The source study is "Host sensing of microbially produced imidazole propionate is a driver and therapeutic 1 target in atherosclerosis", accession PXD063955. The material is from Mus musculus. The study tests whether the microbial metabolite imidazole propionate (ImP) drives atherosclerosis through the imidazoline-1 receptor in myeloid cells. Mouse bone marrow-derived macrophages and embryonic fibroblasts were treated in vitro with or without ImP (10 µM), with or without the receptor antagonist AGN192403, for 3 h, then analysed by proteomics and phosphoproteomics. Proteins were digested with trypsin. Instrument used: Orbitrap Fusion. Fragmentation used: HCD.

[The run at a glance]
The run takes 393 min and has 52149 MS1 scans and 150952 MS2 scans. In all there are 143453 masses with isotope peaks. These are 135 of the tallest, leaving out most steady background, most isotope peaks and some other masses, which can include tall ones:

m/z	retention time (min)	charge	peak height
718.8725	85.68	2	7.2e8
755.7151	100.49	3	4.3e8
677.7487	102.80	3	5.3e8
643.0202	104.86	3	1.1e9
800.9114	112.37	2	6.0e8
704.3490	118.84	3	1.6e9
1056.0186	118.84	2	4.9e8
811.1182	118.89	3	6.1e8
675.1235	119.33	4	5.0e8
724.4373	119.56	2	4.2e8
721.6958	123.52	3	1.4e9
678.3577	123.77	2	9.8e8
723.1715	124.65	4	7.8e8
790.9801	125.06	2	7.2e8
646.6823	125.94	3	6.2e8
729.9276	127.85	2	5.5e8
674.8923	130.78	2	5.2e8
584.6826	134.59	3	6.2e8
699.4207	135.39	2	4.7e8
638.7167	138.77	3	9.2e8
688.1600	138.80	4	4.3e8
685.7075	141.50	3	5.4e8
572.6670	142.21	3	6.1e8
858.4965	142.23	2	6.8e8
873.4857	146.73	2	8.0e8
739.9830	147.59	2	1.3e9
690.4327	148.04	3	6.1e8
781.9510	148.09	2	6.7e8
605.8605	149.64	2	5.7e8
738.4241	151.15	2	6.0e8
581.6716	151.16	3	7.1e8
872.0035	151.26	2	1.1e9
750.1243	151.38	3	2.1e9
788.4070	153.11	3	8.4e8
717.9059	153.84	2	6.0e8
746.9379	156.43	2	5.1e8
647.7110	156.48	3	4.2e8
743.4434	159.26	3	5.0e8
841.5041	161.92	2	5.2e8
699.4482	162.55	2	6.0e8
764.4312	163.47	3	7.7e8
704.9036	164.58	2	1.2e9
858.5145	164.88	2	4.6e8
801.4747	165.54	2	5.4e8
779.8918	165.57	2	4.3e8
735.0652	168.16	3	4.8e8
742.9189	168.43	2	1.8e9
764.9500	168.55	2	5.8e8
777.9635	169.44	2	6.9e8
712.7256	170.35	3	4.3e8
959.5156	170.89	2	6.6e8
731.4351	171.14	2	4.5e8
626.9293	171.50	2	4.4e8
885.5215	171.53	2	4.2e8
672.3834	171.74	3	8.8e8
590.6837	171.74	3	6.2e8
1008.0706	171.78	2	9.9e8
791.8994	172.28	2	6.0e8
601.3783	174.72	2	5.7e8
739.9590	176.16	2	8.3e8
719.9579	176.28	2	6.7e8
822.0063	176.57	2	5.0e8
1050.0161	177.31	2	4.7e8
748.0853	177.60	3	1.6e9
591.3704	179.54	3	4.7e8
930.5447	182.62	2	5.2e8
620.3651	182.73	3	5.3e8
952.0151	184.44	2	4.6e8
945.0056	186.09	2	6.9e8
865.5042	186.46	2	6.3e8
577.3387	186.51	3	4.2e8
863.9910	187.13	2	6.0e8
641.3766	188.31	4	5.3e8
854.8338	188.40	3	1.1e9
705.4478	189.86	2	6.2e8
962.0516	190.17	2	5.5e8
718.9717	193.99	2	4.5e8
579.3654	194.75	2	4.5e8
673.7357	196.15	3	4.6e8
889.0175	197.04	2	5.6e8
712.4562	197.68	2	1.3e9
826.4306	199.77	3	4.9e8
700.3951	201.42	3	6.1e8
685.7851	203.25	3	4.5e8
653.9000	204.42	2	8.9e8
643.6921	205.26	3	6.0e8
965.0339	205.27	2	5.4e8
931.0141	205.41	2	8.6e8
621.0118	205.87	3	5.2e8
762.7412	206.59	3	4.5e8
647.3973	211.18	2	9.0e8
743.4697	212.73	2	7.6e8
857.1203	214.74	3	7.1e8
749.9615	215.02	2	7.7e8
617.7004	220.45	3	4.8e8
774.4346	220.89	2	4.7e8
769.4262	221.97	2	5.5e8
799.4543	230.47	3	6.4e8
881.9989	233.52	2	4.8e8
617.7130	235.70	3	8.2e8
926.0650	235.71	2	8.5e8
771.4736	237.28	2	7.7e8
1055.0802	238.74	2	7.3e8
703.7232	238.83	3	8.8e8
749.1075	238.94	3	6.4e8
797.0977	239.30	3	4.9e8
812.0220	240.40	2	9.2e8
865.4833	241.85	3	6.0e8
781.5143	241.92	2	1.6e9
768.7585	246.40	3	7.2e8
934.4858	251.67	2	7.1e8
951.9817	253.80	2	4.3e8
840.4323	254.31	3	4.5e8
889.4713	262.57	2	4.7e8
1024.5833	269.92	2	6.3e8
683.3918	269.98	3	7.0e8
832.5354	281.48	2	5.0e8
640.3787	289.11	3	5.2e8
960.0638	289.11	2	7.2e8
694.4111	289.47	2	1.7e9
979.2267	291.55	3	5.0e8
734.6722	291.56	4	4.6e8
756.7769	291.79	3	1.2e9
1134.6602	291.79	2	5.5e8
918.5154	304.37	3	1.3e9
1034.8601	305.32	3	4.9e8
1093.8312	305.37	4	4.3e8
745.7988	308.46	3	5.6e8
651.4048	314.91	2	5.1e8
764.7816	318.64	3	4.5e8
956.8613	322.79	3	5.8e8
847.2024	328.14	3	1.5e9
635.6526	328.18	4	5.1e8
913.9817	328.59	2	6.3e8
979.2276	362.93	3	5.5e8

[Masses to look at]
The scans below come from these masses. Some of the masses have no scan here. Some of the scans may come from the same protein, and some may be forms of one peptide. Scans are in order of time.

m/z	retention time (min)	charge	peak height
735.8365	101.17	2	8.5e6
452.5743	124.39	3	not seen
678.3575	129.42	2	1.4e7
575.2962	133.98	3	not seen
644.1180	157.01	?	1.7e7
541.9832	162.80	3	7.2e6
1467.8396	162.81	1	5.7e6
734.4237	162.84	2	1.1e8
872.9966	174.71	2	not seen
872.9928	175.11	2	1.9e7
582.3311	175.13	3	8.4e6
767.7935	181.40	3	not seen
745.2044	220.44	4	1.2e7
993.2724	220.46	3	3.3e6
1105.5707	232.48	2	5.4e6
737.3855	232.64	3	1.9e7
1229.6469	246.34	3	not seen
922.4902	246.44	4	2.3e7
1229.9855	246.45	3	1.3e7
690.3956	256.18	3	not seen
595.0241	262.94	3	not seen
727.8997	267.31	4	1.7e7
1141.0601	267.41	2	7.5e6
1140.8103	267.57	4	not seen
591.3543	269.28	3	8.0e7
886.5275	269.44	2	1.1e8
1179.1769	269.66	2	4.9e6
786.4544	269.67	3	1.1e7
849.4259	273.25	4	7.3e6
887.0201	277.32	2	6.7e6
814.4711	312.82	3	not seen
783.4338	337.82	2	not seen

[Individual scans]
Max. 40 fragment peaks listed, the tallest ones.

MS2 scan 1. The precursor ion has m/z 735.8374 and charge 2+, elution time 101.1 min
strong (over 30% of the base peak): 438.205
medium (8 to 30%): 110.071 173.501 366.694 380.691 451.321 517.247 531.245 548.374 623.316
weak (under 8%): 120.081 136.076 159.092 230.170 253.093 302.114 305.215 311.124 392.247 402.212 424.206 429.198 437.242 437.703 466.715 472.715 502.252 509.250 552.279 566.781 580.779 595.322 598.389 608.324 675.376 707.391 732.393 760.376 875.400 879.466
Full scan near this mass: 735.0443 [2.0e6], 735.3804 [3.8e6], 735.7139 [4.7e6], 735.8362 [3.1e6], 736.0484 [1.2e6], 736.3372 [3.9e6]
Candidates, best first:
1) (tmtpro)-SC(cam)AHDWVYE - very strong
Protein: Nucleoside diphosphate kinase B (Nme2, Q01768)
Peak assignments:
b5^2: 438.205
b4^2: 380.691
b3: 623.316
b6^2: 531.245
immonium H: 110.071
b7^2: 580.779
b5: 875.400
immonium Y: 136.076
b2: 552.279
int. HD: 253.093
int. DW: 302.114
cleaved tag: 305.215
b5-H2O^2: 429.198
a3: 595.322
b4: 760.376
immonium W: 159.092
b1: 392.247
y2: 311.124

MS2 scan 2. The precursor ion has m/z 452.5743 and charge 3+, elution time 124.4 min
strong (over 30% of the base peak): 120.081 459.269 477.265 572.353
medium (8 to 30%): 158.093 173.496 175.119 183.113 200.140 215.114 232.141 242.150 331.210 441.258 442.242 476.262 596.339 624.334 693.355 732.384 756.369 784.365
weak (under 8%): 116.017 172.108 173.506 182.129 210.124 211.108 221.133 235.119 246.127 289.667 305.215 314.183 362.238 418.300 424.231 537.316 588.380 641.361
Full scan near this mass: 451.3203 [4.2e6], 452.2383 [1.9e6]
Candidates, best first:
1) (tmtpro)-GDFC(cam)IQVGR - very strong
Protein: Nucleoside diphosphate kinase B (Nme2, Q01768) (or a close relative)
Peak assignments:
b2: 477.265
immonium F: 120.081
y4: 459.269
y5: 572.353
y3: 331.210
b3: 624.334
y4-NH3: 442.242
y2: 232.141
y1: 175.119
b4: 784.365
a3: 596.339
a4: 756.369
y2-NH3: 215.114
y4-H2O: 441.258
y1-NH3: 158.093
y6: 732.384
int. IQ: 242.150
b1: 362.238
cleaved tag: 305.215
y3-NH3: 314.183

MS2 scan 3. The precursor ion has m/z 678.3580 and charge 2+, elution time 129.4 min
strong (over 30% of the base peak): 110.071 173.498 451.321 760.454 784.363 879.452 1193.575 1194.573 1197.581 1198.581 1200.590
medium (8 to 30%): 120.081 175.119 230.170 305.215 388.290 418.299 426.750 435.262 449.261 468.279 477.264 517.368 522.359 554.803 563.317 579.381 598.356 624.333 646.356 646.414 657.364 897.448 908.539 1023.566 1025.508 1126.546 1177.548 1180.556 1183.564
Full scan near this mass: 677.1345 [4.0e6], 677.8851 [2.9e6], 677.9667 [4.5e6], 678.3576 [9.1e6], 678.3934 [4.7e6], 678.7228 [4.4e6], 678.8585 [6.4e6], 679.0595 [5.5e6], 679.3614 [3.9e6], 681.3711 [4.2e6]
Same neutral mass as scan 2, at another charge, but 5 min later. Shared peaks include that scan's b2, b3, b4 and y1.
Candidates, best first:
1) (tmtpro)-GDFC(cam)IQVGR - very strong
Protein: Nucleoside diphosphate kinase B (Nme2, Q01768) (or a close relative)
Peak assignments:
y7: 879.452
b4: 784.363
y1: 175.119
b2: 477.264
cleaved tag: 305.215
immonium F: 120.081
b6: 1025.508
b5: 897.448
b3: 624.333
Probable co-eluting peptide: (tmtpro)-LVENHLDSEIQK(tmtpro)/3 at m/z 678.39, with y1 451.321, b2 517.368, y2 579.381, b3 646.414, b4 760.454, y5 908.539, y6 1023.566

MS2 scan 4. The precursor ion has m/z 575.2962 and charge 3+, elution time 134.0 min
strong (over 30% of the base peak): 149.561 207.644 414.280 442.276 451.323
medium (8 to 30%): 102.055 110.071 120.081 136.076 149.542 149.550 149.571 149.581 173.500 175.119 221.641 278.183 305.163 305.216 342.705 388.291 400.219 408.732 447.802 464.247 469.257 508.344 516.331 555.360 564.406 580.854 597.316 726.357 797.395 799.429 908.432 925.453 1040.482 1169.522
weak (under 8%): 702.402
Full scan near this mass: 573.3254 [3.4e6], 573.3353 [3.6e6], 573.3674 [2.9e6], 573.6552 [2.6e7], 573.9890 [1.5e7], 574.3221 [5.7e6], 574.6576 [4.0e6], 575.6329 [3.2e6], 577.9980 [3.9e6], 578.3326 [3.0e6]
Candidates, best first:
1) (tmtpro)-HIEDQAEQFFR - very strong
Protein: GPI-anchor transamidase (Pigk, Q9CXY9)
Peak assignments:
b1: 442.276
a1: 414.280
b4^2: 400.219
b1^2: 221.641
y6: 797.395
y5: 726.357
immonium F: 120.081
y4: 597.316
b3^2: 342.705
immonium H: 110.071
y1: 175.119
cleaved tag: 305.216
y7-NH3: 908.432
y8: 1040.482
y7: 925.453
b5^2: 464.247
y9: 1169.522
immonium E: 102.055
y3: 469.257
b4: 799.429
b2^2: 278.183
y2-NH3: 305.163
b2: 555.360

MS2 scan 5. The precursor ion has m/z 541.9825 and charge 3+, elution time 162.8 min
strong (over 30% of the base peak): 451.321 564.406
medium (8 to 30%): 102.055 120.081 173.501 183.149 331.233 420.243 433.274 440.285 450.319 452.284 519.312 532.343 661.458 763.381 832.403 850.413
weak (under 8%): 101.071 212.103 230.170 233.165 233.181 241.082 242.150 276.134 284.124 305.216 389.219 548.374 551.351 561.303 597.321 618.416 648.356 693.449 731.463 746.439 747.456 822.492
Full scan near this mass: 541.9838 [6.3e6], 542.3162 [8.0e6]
Candidates, best first:
1) (tmtpro)-DVEDSLPIK(tmtpro) - strong
Protein: Protein SON (Son, Q9QX47)
Peak assignments:
y1: 451.321
y2: 564.406
y3: 661.458
b4: 763.381
b5: 850.413
y3^2: 331.233
b5-H2O: 832.403
immonium E: 102.055
b2: 519.312
b1: 420.243
cleaved tag: 305.216
b3: 648.356

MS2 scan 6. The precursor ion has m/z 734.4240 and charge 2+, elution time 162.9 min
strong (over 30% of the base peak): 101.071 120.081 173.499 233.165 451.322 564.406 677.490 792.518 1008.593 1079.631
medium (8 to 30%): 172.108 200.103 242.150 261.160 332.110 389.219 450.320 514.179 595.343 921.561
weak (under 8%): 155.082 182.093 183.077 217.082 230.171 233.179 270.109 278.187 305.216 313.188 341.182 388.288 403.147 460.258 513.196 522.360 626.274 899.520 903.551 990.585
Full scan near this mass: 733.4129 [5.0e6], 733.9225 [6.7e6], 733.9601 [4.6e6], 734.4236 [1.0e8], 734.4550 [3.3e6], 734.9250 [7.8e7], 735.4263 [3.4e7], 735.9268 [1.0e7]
Candidates, best first:
1) FLQASEDLLK(tmtpro) - very strong
Protein: a variant or close relative of Nucleoside diphosphate kinase B (Nme2, Q01768)
Peak assignments:
y1: 451.322
y2: 564.406
a2: 233.165
y6: 1008.593
immonium F: 120.081
y4: 792.518
y3: 677.490
immonium Q: 101.071
y7: 1079.631
b3: 389.219
b2: 261.160
y5: 921.561
int. QA: 200.103
int. SED: 332.110
int. LQ: 242.150
int. QA-CO: 172.108
y8-H2O^2: 595.343
b4: 460.258
int. ASED: 403.147
cleaved tag: 305.216
int. LQA: 313.188
y6-H2O: 990.585
y5-H2O: 903.551
int. SE: 217.082

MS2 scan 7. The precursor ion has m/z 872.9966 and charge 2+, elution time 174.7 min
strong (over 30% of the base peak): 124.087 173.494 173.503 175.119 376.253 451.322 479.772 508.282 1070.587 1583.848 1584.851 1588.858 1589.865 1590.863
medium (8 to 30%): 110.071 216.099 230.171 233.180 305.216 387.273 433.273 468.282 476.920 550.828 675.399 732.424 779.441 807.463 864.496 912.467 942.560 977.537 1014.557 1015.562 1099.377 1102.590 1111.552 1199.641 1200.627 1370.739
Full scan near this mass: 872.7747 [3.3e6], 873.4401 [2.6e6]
Candidates, best first:
1) (tmtpro)-AGIEGPLLASEVER - very strong
Protein: Protein SON (Son, Q9QX47)
Peak assignments:
y1: 175.119
y10: 1070.587
b1: 376.253
b4: 675.399
cleaved tag: 305.216
b5: 732.424
b7: 942.560
b2: 433.273

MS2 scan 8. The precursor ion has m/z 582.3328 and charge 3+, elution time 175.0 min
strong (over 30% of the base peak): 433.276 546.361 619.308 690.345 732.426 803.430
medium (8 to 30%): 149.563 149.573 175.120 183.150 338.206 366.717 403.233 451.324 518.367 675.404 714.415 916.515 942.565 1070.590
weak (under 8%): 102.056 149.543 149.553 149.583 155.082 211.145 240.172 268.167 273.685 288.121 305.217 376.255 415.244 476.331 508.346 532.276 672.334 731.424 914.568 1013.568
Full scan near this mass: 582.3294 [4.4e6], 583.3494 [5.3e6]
Same neutral mass as scan 7, in a different charge state and at about the same time. Shared peaks include scan 7's b1, b2, b4, b5, b7, y1 and y10.
Candidates, best first:
1) (tmtpro)-AGIEGPLLASEVER - very strong
Protein: Protein SON (Son, Q9QX47)
Peak assignments:
b5: 732.426
y6: 690.345
y7: 803.430
b3: 546.361
y5: 619.308
b2: 433.276
b4: 675.404
y8: 916.515
y1: 175.120
b7: 942.565
int. PL-CO: 183.150
a3: 518.367
y3: 403.233
b5-H2O: 714.415
y10: 1070.590
immonium E: 102.056
int. PL: 211.145
int. GP: 155.082
y4: 532.276
y9: 1013.568
b1: 376.255
cleaved tag: 305.217
a7: 914.568
y6-H2O: 672.334
int. GPL: 268.167
int. ASE: 288.121

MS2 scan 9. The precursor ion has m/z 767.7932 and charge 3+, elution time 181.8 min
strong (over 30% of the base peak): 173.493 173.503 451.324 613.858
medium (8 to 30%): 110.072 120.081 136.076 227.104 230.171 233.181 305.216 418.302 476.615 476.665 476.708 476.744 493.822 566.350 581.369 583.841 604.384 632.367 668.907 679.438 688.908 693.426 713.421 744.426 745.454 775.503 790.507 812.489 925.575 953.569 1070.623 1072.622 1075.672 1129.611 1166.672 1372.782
Candidates, best first:
1) (tmtpro)-EGNK(tmtpro)EPILVDFK(tmtpro) - strong
Protein: Protein SON (Son, Q9QX47)
Peak assignments:
y1: 451.324
cleaved tag: 305.216
immonium F: 120.081
y4: 812.489
b5^2: 583.841
b7^2: 688.908
y2-NH3: 581.369
b8^2: 745.454
y5: 925.575
b6^2: 632.367
y3: 713.421
b5: 1166.672

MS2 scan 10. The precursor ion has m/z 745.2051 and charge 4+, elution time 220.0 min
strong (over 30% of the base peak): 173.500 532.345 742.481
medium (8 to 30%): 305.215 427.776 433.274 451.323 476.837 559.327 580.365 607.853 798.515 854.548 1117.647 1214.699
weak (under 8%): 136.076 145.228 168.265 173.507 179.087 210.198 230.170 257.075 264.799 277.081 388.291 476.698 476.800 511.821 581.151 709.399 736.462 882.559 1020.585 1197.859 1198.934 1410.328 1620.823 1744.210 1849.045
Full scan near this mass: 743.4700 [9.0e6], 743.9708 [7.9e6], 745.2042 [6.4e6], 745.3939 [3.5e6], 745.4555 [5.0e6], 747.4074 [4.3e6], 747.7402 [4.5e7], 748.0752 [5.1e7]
Candidates, best first:
1) (tmtpro)-AGVPLPPNLK(tmtpro)PAPPPTIEEK(tmtpro) - very strong
Protein: Protein SON (Son, Q9QX47)
Peak assignments:
b3: 532.345
b5: 742.481
y1: 451.323
b10^2: 798.515
y7^2: 559.327
y2: 580.365
b2: 433.274
y7: 1117.647
y8^2: 607.853
y8: 1214.699
int. PPNLK(tmtpro): 854.548
cleaved tag: 305.215
b12^2: 882.559
y6: 1020.585

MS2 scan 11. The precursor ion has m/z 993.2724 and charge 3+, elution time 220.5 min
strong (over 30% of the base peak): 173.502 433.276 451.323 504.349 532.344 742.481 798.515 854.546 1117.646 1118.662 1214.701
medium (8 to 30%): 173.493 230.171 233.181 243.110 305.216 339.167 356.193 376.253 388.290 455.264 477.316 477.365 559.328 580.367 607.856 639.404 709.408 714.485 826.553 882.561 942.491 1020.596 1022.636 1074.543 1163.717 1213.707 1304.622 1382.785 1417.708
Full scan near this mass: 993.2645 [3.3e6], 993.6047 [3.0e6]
The same neutral mass as scan 10, in a different charge state and at about the same time. Shared peaks include that scan's b12^2, y1, y2, y6, y7, y7^2, y8 and y8^2.
Candidates, best first:
1) (tmtpro)-AGVPLPPNLK(tmtpro)PAPPPTIEEK(tmtpro) - very strong
Protein: Protein SON (Son, Q9QX47)
Peak assignments:
b3: 532.344
y8: 1214.701
b5: 742.481
b10^2: 798.515
int. PPNLK(tmtpro): 854.546
y15^2: 1118.662
y1: 451.323
a3: 504.349
y7: 1117.646
b2: 433.276
cleaved tag: 305.216
y10: 1382.785
y6: 1020.596
b12^2: 882.561
y2: 580.367
y3: 709.408
y7^2: 559.328
y8^2: 607.856
a5: 714.485
b1: 376.253
b9: 1163.717

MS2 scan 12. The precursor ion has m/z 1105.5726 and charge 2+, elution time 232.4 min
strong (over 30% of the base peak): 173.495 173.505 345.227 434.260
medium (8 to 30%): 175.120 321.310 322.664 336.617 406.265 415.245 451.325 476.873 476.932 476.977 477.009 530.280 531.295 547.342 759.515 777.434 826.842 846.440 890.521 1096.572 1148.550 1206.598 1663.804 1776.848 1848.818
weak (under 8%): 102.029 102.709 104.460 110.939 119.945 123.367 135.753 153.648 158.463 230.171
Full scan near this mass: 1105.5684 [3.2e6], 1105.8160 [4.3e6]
Candidates, best first:
1) (tmtpro)-EITELATC(cam)AAVSEADIGR - very strong
Protein: Protein SON (Son, Q9QX47)
Peak assignments:
y3: 345.227
b1: 434.260
b4: 777.434
b5: 890.521
y1: 175.120
parent-H2O^2: 1096.572
y11: 1148.550
y8: 846.440
b2: 547.342
y16: 1663.804
y5: 531.295
a1: 406.265

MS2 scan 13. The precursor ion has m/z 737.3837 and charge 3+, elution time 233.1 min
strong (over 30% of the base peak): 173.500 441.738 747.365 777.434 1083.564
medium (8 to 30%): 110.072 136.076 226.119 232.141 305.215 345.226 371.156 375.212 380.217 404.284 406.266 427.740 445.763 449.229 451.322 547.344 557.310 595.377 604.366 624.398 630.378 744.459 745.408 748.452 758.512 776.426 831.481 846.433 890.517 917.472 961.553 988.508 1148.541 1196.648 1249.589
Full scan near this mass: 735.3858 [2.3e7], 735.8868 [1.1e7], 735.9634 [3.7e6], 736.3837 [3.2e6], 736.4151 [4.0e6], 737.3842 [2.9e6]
The same neutral mass as scan 12, in a different charge state. The peaks in common include that scan's b2, b4, b5, y3, y8 and y11.
Candidates, best first:
1) (tmtpro)-EITELATC(cam)AAVSEADIGR - very strong
Protein: Protein SON (Son, Q9QX47)
Peak assignments:
b4: 777.434
y7: 747.365
y9: 917.472
y3: 345.226
b5: 890.517
y8: 846.433
y10: 988.508
y12: 1249.589
a1: 406.266
b6: 961.553
y11: 1148.541
b2: 547.344
y2: 232.141
cleaved tag: 305.215
b3-H2O: 630.378

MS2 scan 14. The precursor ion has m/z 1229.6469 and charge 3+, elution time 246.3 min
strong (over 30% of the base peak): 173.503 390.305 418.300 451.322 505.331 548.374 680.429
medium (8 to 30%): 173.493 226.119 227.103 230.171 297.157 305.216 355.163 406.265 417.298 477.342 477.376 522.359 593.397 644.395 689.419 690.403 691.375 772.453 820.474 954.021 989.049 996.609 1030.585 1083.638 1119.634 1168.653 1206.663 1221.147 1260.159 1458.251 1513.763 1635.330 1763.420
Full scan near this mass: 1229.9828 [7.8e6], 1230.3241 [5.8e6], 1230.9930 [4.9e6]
Candidates, best first:
1) (tmtpro)-LPEQPVEAPSEIADSSMTRPQESLELPK(tmtpro) - strong
Protein: Protein SON (Son, Q9QX47)
Peak assignments:
b1: 418.300
y1: 451.322
y2: 548.374
a1: 390.305
b4: 772.453
cleaved tag: 305.216
y20^2: 1260.159
b25^2: 1513.763
y24^2: 1458.251
y14^2: 954.021
y27^2: 1635.330
int. PEQ: 355.163
int. QP: 226.119
b3: 644.395
b8: 1168.653
int. PE: 227.103
Probable co-eluting peptide: (tmtpro)-TVPSPPISPQALVEGENDEQSSPDQVSAAK(tmtpro)/3 at m/z 1229.31, with b2 505.331, y2 522.359, y3 593.397, y4 680.429, b4 689.419, b7 996.609, b8 1083.638, y8 1119.634, y9 1206.663

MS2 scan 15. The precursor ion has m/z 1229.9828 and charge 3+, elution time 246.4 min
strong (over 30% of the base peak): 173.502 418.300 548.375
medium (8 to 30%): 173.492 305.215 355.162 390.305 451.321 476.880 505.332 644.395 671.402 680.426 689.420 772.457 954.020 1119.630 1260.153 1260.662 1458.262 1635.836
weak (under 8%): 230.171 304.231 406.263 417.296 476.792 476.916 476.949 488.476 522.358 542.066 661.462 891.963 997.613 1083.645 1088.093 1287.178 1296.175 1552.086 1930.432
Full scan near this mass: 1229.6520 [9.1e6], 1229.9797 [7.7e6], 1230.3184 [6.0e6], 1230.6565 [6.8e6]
Candidates, best first:
1) (tmtpro)-LPEQPVEAPSEIADSSMTRPQ(deam)ESLELPK(tmtpro) - very weak
2) (tmtpro)-LPEQPVEAPSEIADSSMTRPQESLELPK(tmtpro) picked at isotope +1 - very weak
Protein: Protein SON (Son, Q9QX47), if the peptide is right
Peak assignments for the leading candidate:
b1: 418.300
y2: 548.375
a1: 390.305
y27^2: 1635.836
b4: 772.457
y1: 451.321
y20^2: 1260.662
cleaved tag: 305.215
int. PEQ: 355.162
b3: 644.395
y21^2: 1296.175
y21-H2O^2: 1287.178
y3: 661.462

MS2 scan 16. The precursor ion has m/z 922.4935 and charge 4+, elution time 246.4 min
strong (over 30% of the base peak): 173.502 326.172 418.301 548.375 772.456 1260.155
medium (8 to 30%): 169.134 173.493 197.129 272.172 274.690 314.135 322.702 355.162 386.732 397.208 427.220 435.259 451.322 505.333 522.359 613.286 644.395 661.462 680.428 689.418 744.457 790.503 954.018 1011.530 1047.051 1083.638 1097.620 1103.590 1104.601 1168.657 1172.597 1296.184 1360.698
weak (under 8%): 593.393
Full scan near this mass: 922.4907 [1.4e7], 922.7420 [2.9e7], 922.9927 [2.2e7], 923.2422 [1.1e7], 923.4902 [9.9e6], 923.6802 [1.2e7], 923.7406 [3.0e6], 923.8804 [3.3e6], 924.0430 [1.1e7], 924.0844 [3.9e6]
The same neutral mass as scan 14, in a different charge state and at about the same time. Shared peaks include that scan's b1, b3, b4, b8, y1, y2, y14^2 and y20^2.
Candidates, best first:
1) (tmtpro)-LPEQPVEAPSEIADSSMTRPQESLELPK(tmtpro) - strong
Protein: Protein SON (Son, Q9QX47)
Peak assignments:
b4: 772.456
y2: 548.375
b1: 418.301
y20^2: 1260.155
int. PVE: 326.172
y1: 451.322
b8: 1168.657
b3: 644.395
y14^2: 954.018
y16^2: 1047.051
int. PV-CO: 169.134
int. PV: 197.129
b7: 1097.620
y15^2: 1011.530
int. PSE: 314.135
y2^2: 274.690
a4: 744.457
int. PVEA: 397.208
int. PSEI: 427.220
int. PEQ: 355.162
y3: 661.462
y17^2: 1103.590
y4: 790.503
int. PSEIAD: 613.286
Probable co-eluting peptide: (tmtpro)-TVPSPPISPQALVEGENDEQSSPDQVSAAK(tmtpro)/4 at m/z 922.23, with b2 505.333, y2 522.359, y3 593.393, y4 680.428, b4 689.418, b8 1083.638

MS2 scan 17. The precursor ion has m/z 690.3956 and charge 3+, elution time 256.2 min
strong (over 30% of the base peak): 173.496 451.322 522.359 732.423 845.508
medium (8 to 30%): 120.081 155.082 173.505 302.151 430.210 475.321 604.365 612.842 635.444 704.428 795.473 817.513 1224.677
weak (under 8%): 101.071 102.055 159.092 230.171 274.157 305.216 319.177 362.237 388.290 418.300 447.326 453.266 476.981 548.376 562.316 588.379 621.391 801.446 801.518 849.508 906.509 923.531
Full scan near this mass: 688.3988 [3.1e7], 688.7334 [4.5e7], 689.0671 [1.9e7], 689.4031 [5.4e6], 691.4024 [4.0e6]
Candidates, best first:
1) (tmtpro)-GLEQIPGFQC(cam)LAK(tmtpro) - very strong
Protein: Serine hydrolase RBBP9 (Rbbp9, O88851)
Peak assignments:
b4: 732.423
b5: 845.508
y1: 451.322
y2: 522.359
b3: 604.365
y4: 795.473
int. PG: 155.082
a5: 817.513
y3: 635.444
int. PGFQ: 430.210
a4: 704.428
b2: 475.321
y8^2: 612.842
immonium F: 120.081
int. PGF: 302.151
y8: 1224.677
b1: 362.237
cleaved tag: 305.216
y5-NH3: 906.509
immonium Q: 101.071
y5: 923.531
a2: 447.326
immonium E: 102.055

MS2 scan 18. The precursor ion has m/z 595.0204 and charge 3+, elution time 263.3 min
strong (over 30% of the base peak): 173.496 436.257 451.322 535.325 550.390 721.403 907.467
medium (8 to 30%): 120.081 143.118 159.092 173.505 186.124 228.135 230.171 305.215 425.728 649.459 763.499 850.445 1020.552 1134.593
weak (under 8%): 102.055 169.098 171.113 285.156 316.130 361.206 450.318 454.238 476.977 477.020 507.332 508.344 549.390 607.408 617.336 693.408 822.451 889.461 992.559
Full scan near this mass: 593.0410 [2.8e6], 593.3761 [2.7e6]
Candidates, best first:
1) (tmtpro)-MVWEGLNVVK(tmtpro) - very strong
Protein: Nucleoside diphosphate kinase B (Nme2, Q01768) (or a close relative)
Peak assignments:
y2: 550.390
y1: 451.322
b5: 907.467
b2: 535.325
b3: 721.403
b1: 436.257
b4: 850.445
immonium W: 159.092
y4: 763.499
y3: 649.459
b6: 1020.552
b7: 1134.593
int. GL-CO: 143.118
cleaved tag: 305.215
int. LN: 228.135
a2: 507.332
a3: 693.408
int. GL: 171.113
int. WE: 316.130
immonium E: 102.055
b5-H2O: 889.461
a4: 822.451
int. GLN: 285.156
a6: 992.559

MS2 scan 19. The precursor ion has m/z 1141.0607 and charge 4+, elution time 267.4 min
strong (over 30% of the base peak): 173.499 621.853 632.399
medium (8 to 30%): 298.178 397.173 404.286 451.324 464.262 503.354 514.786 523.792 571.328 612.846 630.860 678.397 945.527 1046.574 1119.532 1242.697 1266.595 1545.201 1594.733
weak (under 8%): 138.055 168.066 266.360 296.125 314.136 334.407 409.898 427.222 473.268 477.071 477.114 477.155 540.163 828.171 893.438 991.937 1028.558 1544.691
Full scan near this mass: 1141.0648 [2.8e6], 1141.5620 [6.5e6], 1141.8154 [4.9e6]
Candidates, best first:
1) (tmtpro)-VVEPSETLTIVSETPTEVHPEPSPSTMDFPESSTTDVQR picked at isotope +1 - weak
Protein: Protein SON (Son, Q9QX47), if the peptide is right
Peak assignments:
b3: 632.399
b6: 945.527
b9-H2O: 1242.697
y10: 1119.532
y28^2 iso1: 1545.201
b1: 404.286
b7: 1046.574
b2: 503.354
y11: 1266.595
int. PTEV: 427.222
b7-H2O: 1028.558
int. EPS: 314.136
y28^2: 1544.691
y8: 893.438
int. EPS-H2O: 296.125

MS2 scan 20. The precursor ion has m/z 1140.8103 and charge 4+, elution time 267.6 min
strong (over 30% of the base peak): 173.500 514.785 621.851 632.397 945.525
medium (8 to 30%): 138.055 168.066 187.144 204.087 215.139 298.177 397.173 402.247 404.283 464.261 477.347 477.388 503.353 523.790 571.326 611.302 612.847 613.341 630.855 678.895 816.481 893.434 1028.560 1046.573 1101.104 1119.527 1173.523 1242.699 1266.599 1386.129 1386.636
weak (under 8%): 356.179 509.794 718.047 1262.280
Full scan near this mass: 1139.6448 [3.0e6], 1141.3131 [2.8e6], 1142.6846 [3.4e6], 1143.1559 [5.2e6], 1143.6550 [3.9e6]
Candidates, best first:
1) (tmtpro)-VVEPSETLTIVSETPTEVHPEPSPSTMDFPESSTTDVQR - strong
Protein: Protein SON (Son, Q9QX47)
Peak assignments:
b3: 632.397
b6: 945.525
b7: 1046.573
b9-H2O: 1242.699
y11: 1266.599
y25^2 iso1: 1386.636
b2: 503.353
y8: 893.434
y10: 1119.527
b1: 404.283
b7-H2O: 1028.560
y3: 402.247
b5: 816.481
y25^2: 1386.129

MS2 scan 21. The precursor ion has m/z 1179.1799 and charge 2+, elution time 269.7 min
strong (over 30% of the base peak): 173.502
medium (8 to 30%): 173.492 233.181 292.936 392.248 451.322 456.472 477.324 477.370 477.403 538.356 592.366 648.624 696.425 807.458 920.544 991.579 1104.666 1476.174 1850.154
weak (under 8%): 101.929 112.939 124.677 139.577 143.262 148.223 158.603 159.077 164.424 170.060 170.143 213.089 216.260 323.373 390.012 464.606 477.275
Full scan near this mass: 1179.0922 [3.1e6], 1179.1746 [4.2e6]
Candidates, best first:
1) (tmtpro)-SLSSQLALELDTVGTSK(tmtpro) - very strong
Protein: Protein SON (Son, Q9QX47)
Peak assignments:
y4: 696.425
y1: 451.322
b5: 807.458
b7: 991.579
b6: 920.544
b8: 1104.666
b1: 392.248
y2: 538.356
b3: 592.366

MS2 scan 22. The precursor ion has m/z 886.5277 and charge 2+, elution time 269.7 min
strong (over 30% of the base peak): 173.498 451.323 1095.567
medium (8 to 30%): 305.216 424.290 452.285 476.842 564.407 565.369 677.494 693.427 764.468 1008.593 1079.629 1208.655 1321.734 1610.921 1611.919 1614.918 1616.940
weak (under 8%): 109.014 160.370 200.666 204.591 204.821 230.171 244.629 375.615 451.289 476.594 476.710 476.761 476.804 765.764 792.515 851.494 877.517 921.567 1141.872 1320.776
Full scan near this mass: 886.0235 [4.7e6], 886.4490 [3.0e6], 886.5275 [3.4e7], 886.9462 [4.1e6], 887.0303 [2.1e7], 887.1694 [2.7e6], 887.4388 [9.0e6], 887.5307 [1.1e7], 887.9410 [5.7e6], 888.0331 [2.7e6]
Compared with scan 6, this peptide measures about 304.21 Da heavier. Shared peaks include scan 6's y1, y2, y3, y4, y5, y6 and y7. Shifted by that mass: scan 6's b2 to 565.369, b3 to 693.427, b4 to 764.468.
Candidates, best first:
1) (tmtpro)-FLQASEDLLK(tmtpro) - very strong
Protein: a variant or close relative of Nucleoside diphosphate kinase B (Nme2, Q01768)
Peak assignments:
b7: 1095.567
y1: 451.323
b1: 452.285
b3: 693.427
b8: 1208.655
b2: 565.369
b9: 1321.734
y3: 677.494
b4: 764.468
a1: 424.290
y2: 564.407
y6: 1008.593
y7: 1079.629
cleaved tag: 305.216
b5: 851.494
y9: 1320.776
y4: 792.515
parent-H2O^2: 877.517
y5: 921.567

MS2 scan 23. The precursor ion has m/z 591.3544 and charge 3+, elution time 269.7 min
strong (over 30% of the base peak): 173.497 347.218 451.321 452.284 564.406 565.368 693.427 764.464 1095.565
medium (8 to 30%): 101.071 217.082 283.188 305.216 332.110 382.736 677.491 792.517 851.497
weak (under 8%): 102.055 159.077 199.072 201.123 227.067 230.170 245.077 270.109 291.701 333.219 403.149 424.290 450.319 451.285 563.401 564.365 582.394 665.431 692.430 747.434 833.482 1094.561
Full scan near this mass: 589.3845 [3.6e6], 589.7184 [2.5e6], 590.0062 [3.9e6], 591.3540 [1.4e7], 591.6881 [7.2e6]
Same neutral mass as scan 22, at another charge and at about the same time. Shared peaks include that scan's b3, b4, b5, b7, y1, y2, y3 and y4.
Candidates, best first:
1) (tmtpro)-FLQASEDLLK(tmtpro) - very strong
Protein: a variant or close relative of Nucleoside diphosphate kinase B (Nme2, Q01768)
Peak assignments:
y1: 451.321
y2: 564.406
b3: 693.427
b2: 565.368
b7: 1095.565
b1: 452.284
b4: 764.464
int. SED: 332.110
int. SE: 217.082
b5: 851.497
y3: 677.491
cleaved tag: 305.216
y4: 792.517
immonium Q: 101.071
b5-H2O: 833.482
int. ED: 245.077
int. SE-H2O: 199.072
int. ASED: 403.149
a3: 665.431
int. ED-H2O: 227.067
immonium E: 102.055
a1: 424.290
int. AS: 159.077
b4-NH3: 747.434

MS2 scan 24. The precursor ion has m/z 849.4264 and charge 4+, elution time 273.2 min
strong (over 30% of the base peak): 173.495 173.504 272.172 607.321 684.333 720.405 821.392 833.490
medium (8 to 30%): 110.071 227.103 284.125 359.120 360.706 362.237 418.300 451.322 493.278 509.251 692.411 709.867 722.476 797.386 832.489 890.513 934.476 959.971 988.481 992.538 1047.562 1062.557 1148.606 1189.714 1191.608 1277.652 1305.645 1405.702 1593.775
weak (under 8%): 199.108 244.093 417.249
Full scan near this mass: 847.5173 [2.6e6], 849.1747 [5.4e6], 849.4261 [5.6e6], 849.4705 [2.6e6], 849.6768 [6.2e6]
Candidates, best first:
1) (tmtpro)-GMNLLGGDENLGPEVGMQETLLHPGEEPR picked at isotope +1 - very strong
Protein: Protein SON (Son, Q9QX47)
Peak assignments:
y6: 684.333
b4: 720.405
b3: 607.321
b5: 833.490
y7: 821.392
y2: 272.172
y18^2: 988.481
y8: 934.476
y17^2: 959.971
b6: 890.513
a4: 692.411
int. PE: 227.103
b8: 1062.557
y10: 1148.606
immonium H: 110.071
int. GPE: 284.125
y9: 1047.562
int. DEN: 359.120
b2: 493.278
y11: 1277.652
b10: 1305.645
y14: 1593.775
y12: 1405.702
y14^2: 797.386
b1: 362.237
b9: 1191.608
int. EN: 244.093
int. PE-CO: 199.108

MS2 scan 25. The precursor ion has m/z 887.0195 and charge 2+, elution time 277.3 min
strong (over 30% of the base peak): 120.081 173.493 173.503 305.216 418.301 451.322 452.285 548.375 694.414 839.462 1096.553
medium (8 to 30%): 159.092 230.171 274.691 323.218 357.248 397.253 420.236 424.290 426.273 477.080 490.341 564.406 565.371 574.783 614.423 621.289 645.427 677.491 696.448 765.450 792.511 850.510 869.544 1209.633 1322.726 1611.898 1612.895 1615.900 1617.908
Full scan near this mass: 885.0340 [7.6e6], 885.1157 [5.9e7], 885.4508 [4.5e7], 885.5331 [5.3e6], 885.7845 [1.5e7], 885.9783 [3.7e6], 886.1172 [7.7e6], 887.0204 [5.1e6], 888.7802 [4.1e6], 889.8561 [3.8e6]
Relative to scan 23, the neutral mass is about 0.98 Da heavier. The peaks in common include scan 23's b1, b2, y1, y2 and y3. Moved by the same mass: scan 23's b3 to 694.414, b4 to 765.450, b7 to 1096.553.
Candidates, best first:
1) (tmtpro)-FLQ(deam)ASEDLLK(tmtpro) - very strong
Protein: a variant or close relative of Nucleoside diphosphate kinase B (Nme2, Q01768)
Peak assignments:
y1: 451.322
b7: 1096.553
cleaved tag: 305.216
b1: 452.285
immonium F: 120.081
b3: 694.414
b8: 1209.633
y3: 677.491
y2: 564.406
b4: 765.450
b2: 565.371
b9: 1322.726
a1: 424.290

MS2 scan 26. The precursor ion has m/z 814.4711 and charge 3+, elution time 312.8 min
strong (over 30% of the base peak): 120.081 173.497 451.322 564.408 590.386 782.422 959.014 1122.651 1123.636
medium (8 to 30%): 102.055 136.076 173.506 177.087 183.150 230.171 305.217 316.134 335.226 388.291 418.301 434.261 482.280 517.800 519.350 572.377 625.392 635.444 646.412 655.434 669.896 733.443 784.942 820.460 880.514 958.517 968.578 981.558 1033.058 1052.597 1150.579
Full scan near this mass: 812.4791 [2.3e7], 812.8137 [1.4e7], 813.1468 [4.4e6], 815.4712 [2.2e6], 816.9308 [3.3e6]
Candidates, best first:
1) (tmtpro)-ILDSFTAAPVPMSTAALK(tmtpro) - very strong
Protein: Protein SON (Son, Q9QX47)
Peak assignments:
y1: 451.322
immonium F: 120.081
b8: 1123.636
y2: 564.408
y8: 1122.651
cleaved tag: 305.217
b1: 418.301
y3: 635.444
b7: 1052.597
b4: 733.443
b6: 981.558
b3: 646.412
b5: 880.514
int. PMS: 316.134

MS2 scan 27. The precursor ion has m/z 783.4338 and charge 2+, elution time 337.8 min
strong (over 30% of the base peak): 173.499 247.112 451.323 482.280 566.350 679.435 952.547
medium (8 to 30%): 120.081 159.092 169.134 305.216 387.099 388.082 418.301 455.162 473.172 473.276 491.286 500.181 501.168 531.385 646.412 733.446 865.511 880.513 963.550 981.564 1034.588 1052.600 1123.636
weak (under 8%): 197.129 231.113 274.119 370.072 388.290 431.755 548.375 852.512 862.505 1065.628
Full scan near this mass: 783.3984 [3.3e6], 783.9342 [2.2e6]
Compared with scan 26, this peptide measures about 875.54 Da lighter. The peaks in common include scan 26's b1, b3, b4, b5, b6, b7 and b8. Moved by the same mass: scan 26's y8 to 247.112 (y2 here).
Candidates, best first:
1) (tmtpro)-ILDSFTAAPVPM - very strong
Protein: Protein SON (Son, Q9QX47)
Peak assignments:
y2: 247.112
b3: 646.412
b8: 1123.636
b4: 733.446
b7: 1052.600
b5: 880.513
b1: 418.301
immonium F: 120.081
b6-H2O: 963.550
cleaved tag: 305.216
b6: 981.564
b2: 531.385
int. PV-CO: 169.134
b7-H2O: 1034.588
int. PV: 197.129
b5-H2O: 862.505

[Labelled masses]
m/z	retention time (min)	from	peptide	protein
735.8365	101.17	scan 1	(tmtpro)-SC(cam)AHDWVYE	Nme2
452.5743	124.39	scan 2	(tmtpro)-GDFC(cam)IQVGR	Nme2 (or a close relative)
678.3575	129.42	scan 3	(tmtpro)-GDFC(cam)IQVGR	Nme2 (or a close relative)
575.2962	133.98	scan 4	(tmtpro)-HIEDQAEQFFR	Pigk
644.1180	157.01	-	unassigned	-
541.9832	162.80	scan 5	(tmtpro)-DVEDSLPIK(tmtpro)	Son
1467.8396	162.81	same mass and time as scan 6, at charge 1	FLQASEDLLK(tmtpro)	a variant or close relative of Nme2
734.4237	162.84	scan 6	FLQASEDLLK(tmtpro)	a variant or close relative of Nme2
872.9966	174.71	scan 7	(tmtpro)-AGIEGPLLASEVER	Son
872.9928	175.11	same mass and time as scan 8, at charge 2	(tmtpro)-AGIEGPLLASEVER	Son
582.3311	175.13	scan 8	(tmtpro)-AGIEGPLLASEVER	Son
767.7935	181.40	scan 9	(tmtpro)-EGNK(tmtpro)EPILVDFK(tmtpro)	Son
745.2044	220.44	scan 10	(tmtpro)-AGVPLPPNLK(tmtpro)PAPPPTIEEK(tmtpro)	Son
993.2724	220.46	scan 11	(tmtpro)-AGVPLPPNLK(tmtpro)PAPPPTIEEK(tmtpro)	Son
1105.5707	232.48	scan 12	(tmtpro)-EITELATC(cam)AAVSEADIGR	Son
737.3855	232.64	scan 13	(tmtpro)-EITELATC(cam)AAVSEADIGR	Son
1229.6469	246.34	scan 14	(tmtpro)-LPEQPVEAPSEIADSSMTRPQESLELPK(tmtpro)	Son
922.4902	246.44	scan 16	(tmtpro)-LPEQPVEAPSEIADSSMTRPQESLELPK(tmtpro)	Son
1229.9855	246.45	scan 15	(tmtpro)-LPEQPVEAPSEIADSSMTRPQ(deam)ESLELPK(tmtpro) (only a guess)	Son, if the peptide is right
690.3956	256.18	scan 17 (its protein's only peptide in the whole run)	(tmtpro)-GLEQIPGFQC(cam)LAK(tmtpro)	Rbbp9 (rests on one peptide)
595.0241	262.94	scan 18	(tmtpro)-MVWEGLNVVK(tmtpro)	Nme2 (or a close relative)
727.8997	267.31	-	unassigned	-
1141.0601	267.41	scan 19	(tmtpro)-VVEPSETLTIVSETPTEVHPEPSPSTMDFPESSTTDVQR picked at isotope +1 (uncertain)	Son, if the peptide is right
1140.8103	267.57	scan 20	(tmtpro)-VVEPSETLTIVSETPTEVHPEPSPSTMDFPESSTTDVQR	Son
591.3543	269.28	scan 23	(tmtpro)-FLQASEDLLK(tmtpro)	a variant or close relative of Nme2
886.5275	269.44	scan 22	(tmtpro)-FLQASEDLLK(tmtpro)	a variant or close relative of Nme2
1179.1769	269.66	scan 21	(tmtpro)-SLSSQLALELDTVGTSK(tmtpro)	Son
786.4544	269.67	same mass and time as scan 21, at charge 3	(tmtpro)-SLSSQLALELDTVGTSK(tmtpro)	Son
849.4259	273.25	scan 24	(tmtpro)-GMNLLGGDENLGPEVGMQETLLHPGEEPR picked at isotope +1	Son
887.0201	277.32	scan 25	(tmtpro)-FLQ(deam)ASEDLLK(tmtpro)	a variant or close relative of Nme2
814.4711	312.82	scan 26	(tmtpro)-ILDSFTAAPVPMSTAALK(tmtpro)	Son
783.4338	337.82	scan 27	(tmtpro)-ILDSFTAAPVPM	Son

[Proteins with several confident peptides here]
- Scans 1, 2, 3, 6, 18, 22, 23 and 25: 4 peptides of Nucleoside diphosphate kinase B (Nme2, Q01768) or of its close relatives.
- Scans 5, 7, 8, 9, 10, 11, 12, 13, 14, 16, 20, 21, 24, 26 and 27: 11 peptides of Protein SON (Son, Q9QX47). These scans cover residues 238-255, 295-361, 1515-1543, 1603-1637, 1704-1712, 1775-1788, 2091-2110 and 2347-2358 of its 2444 residues. Scans 15 and 19 may belong here too.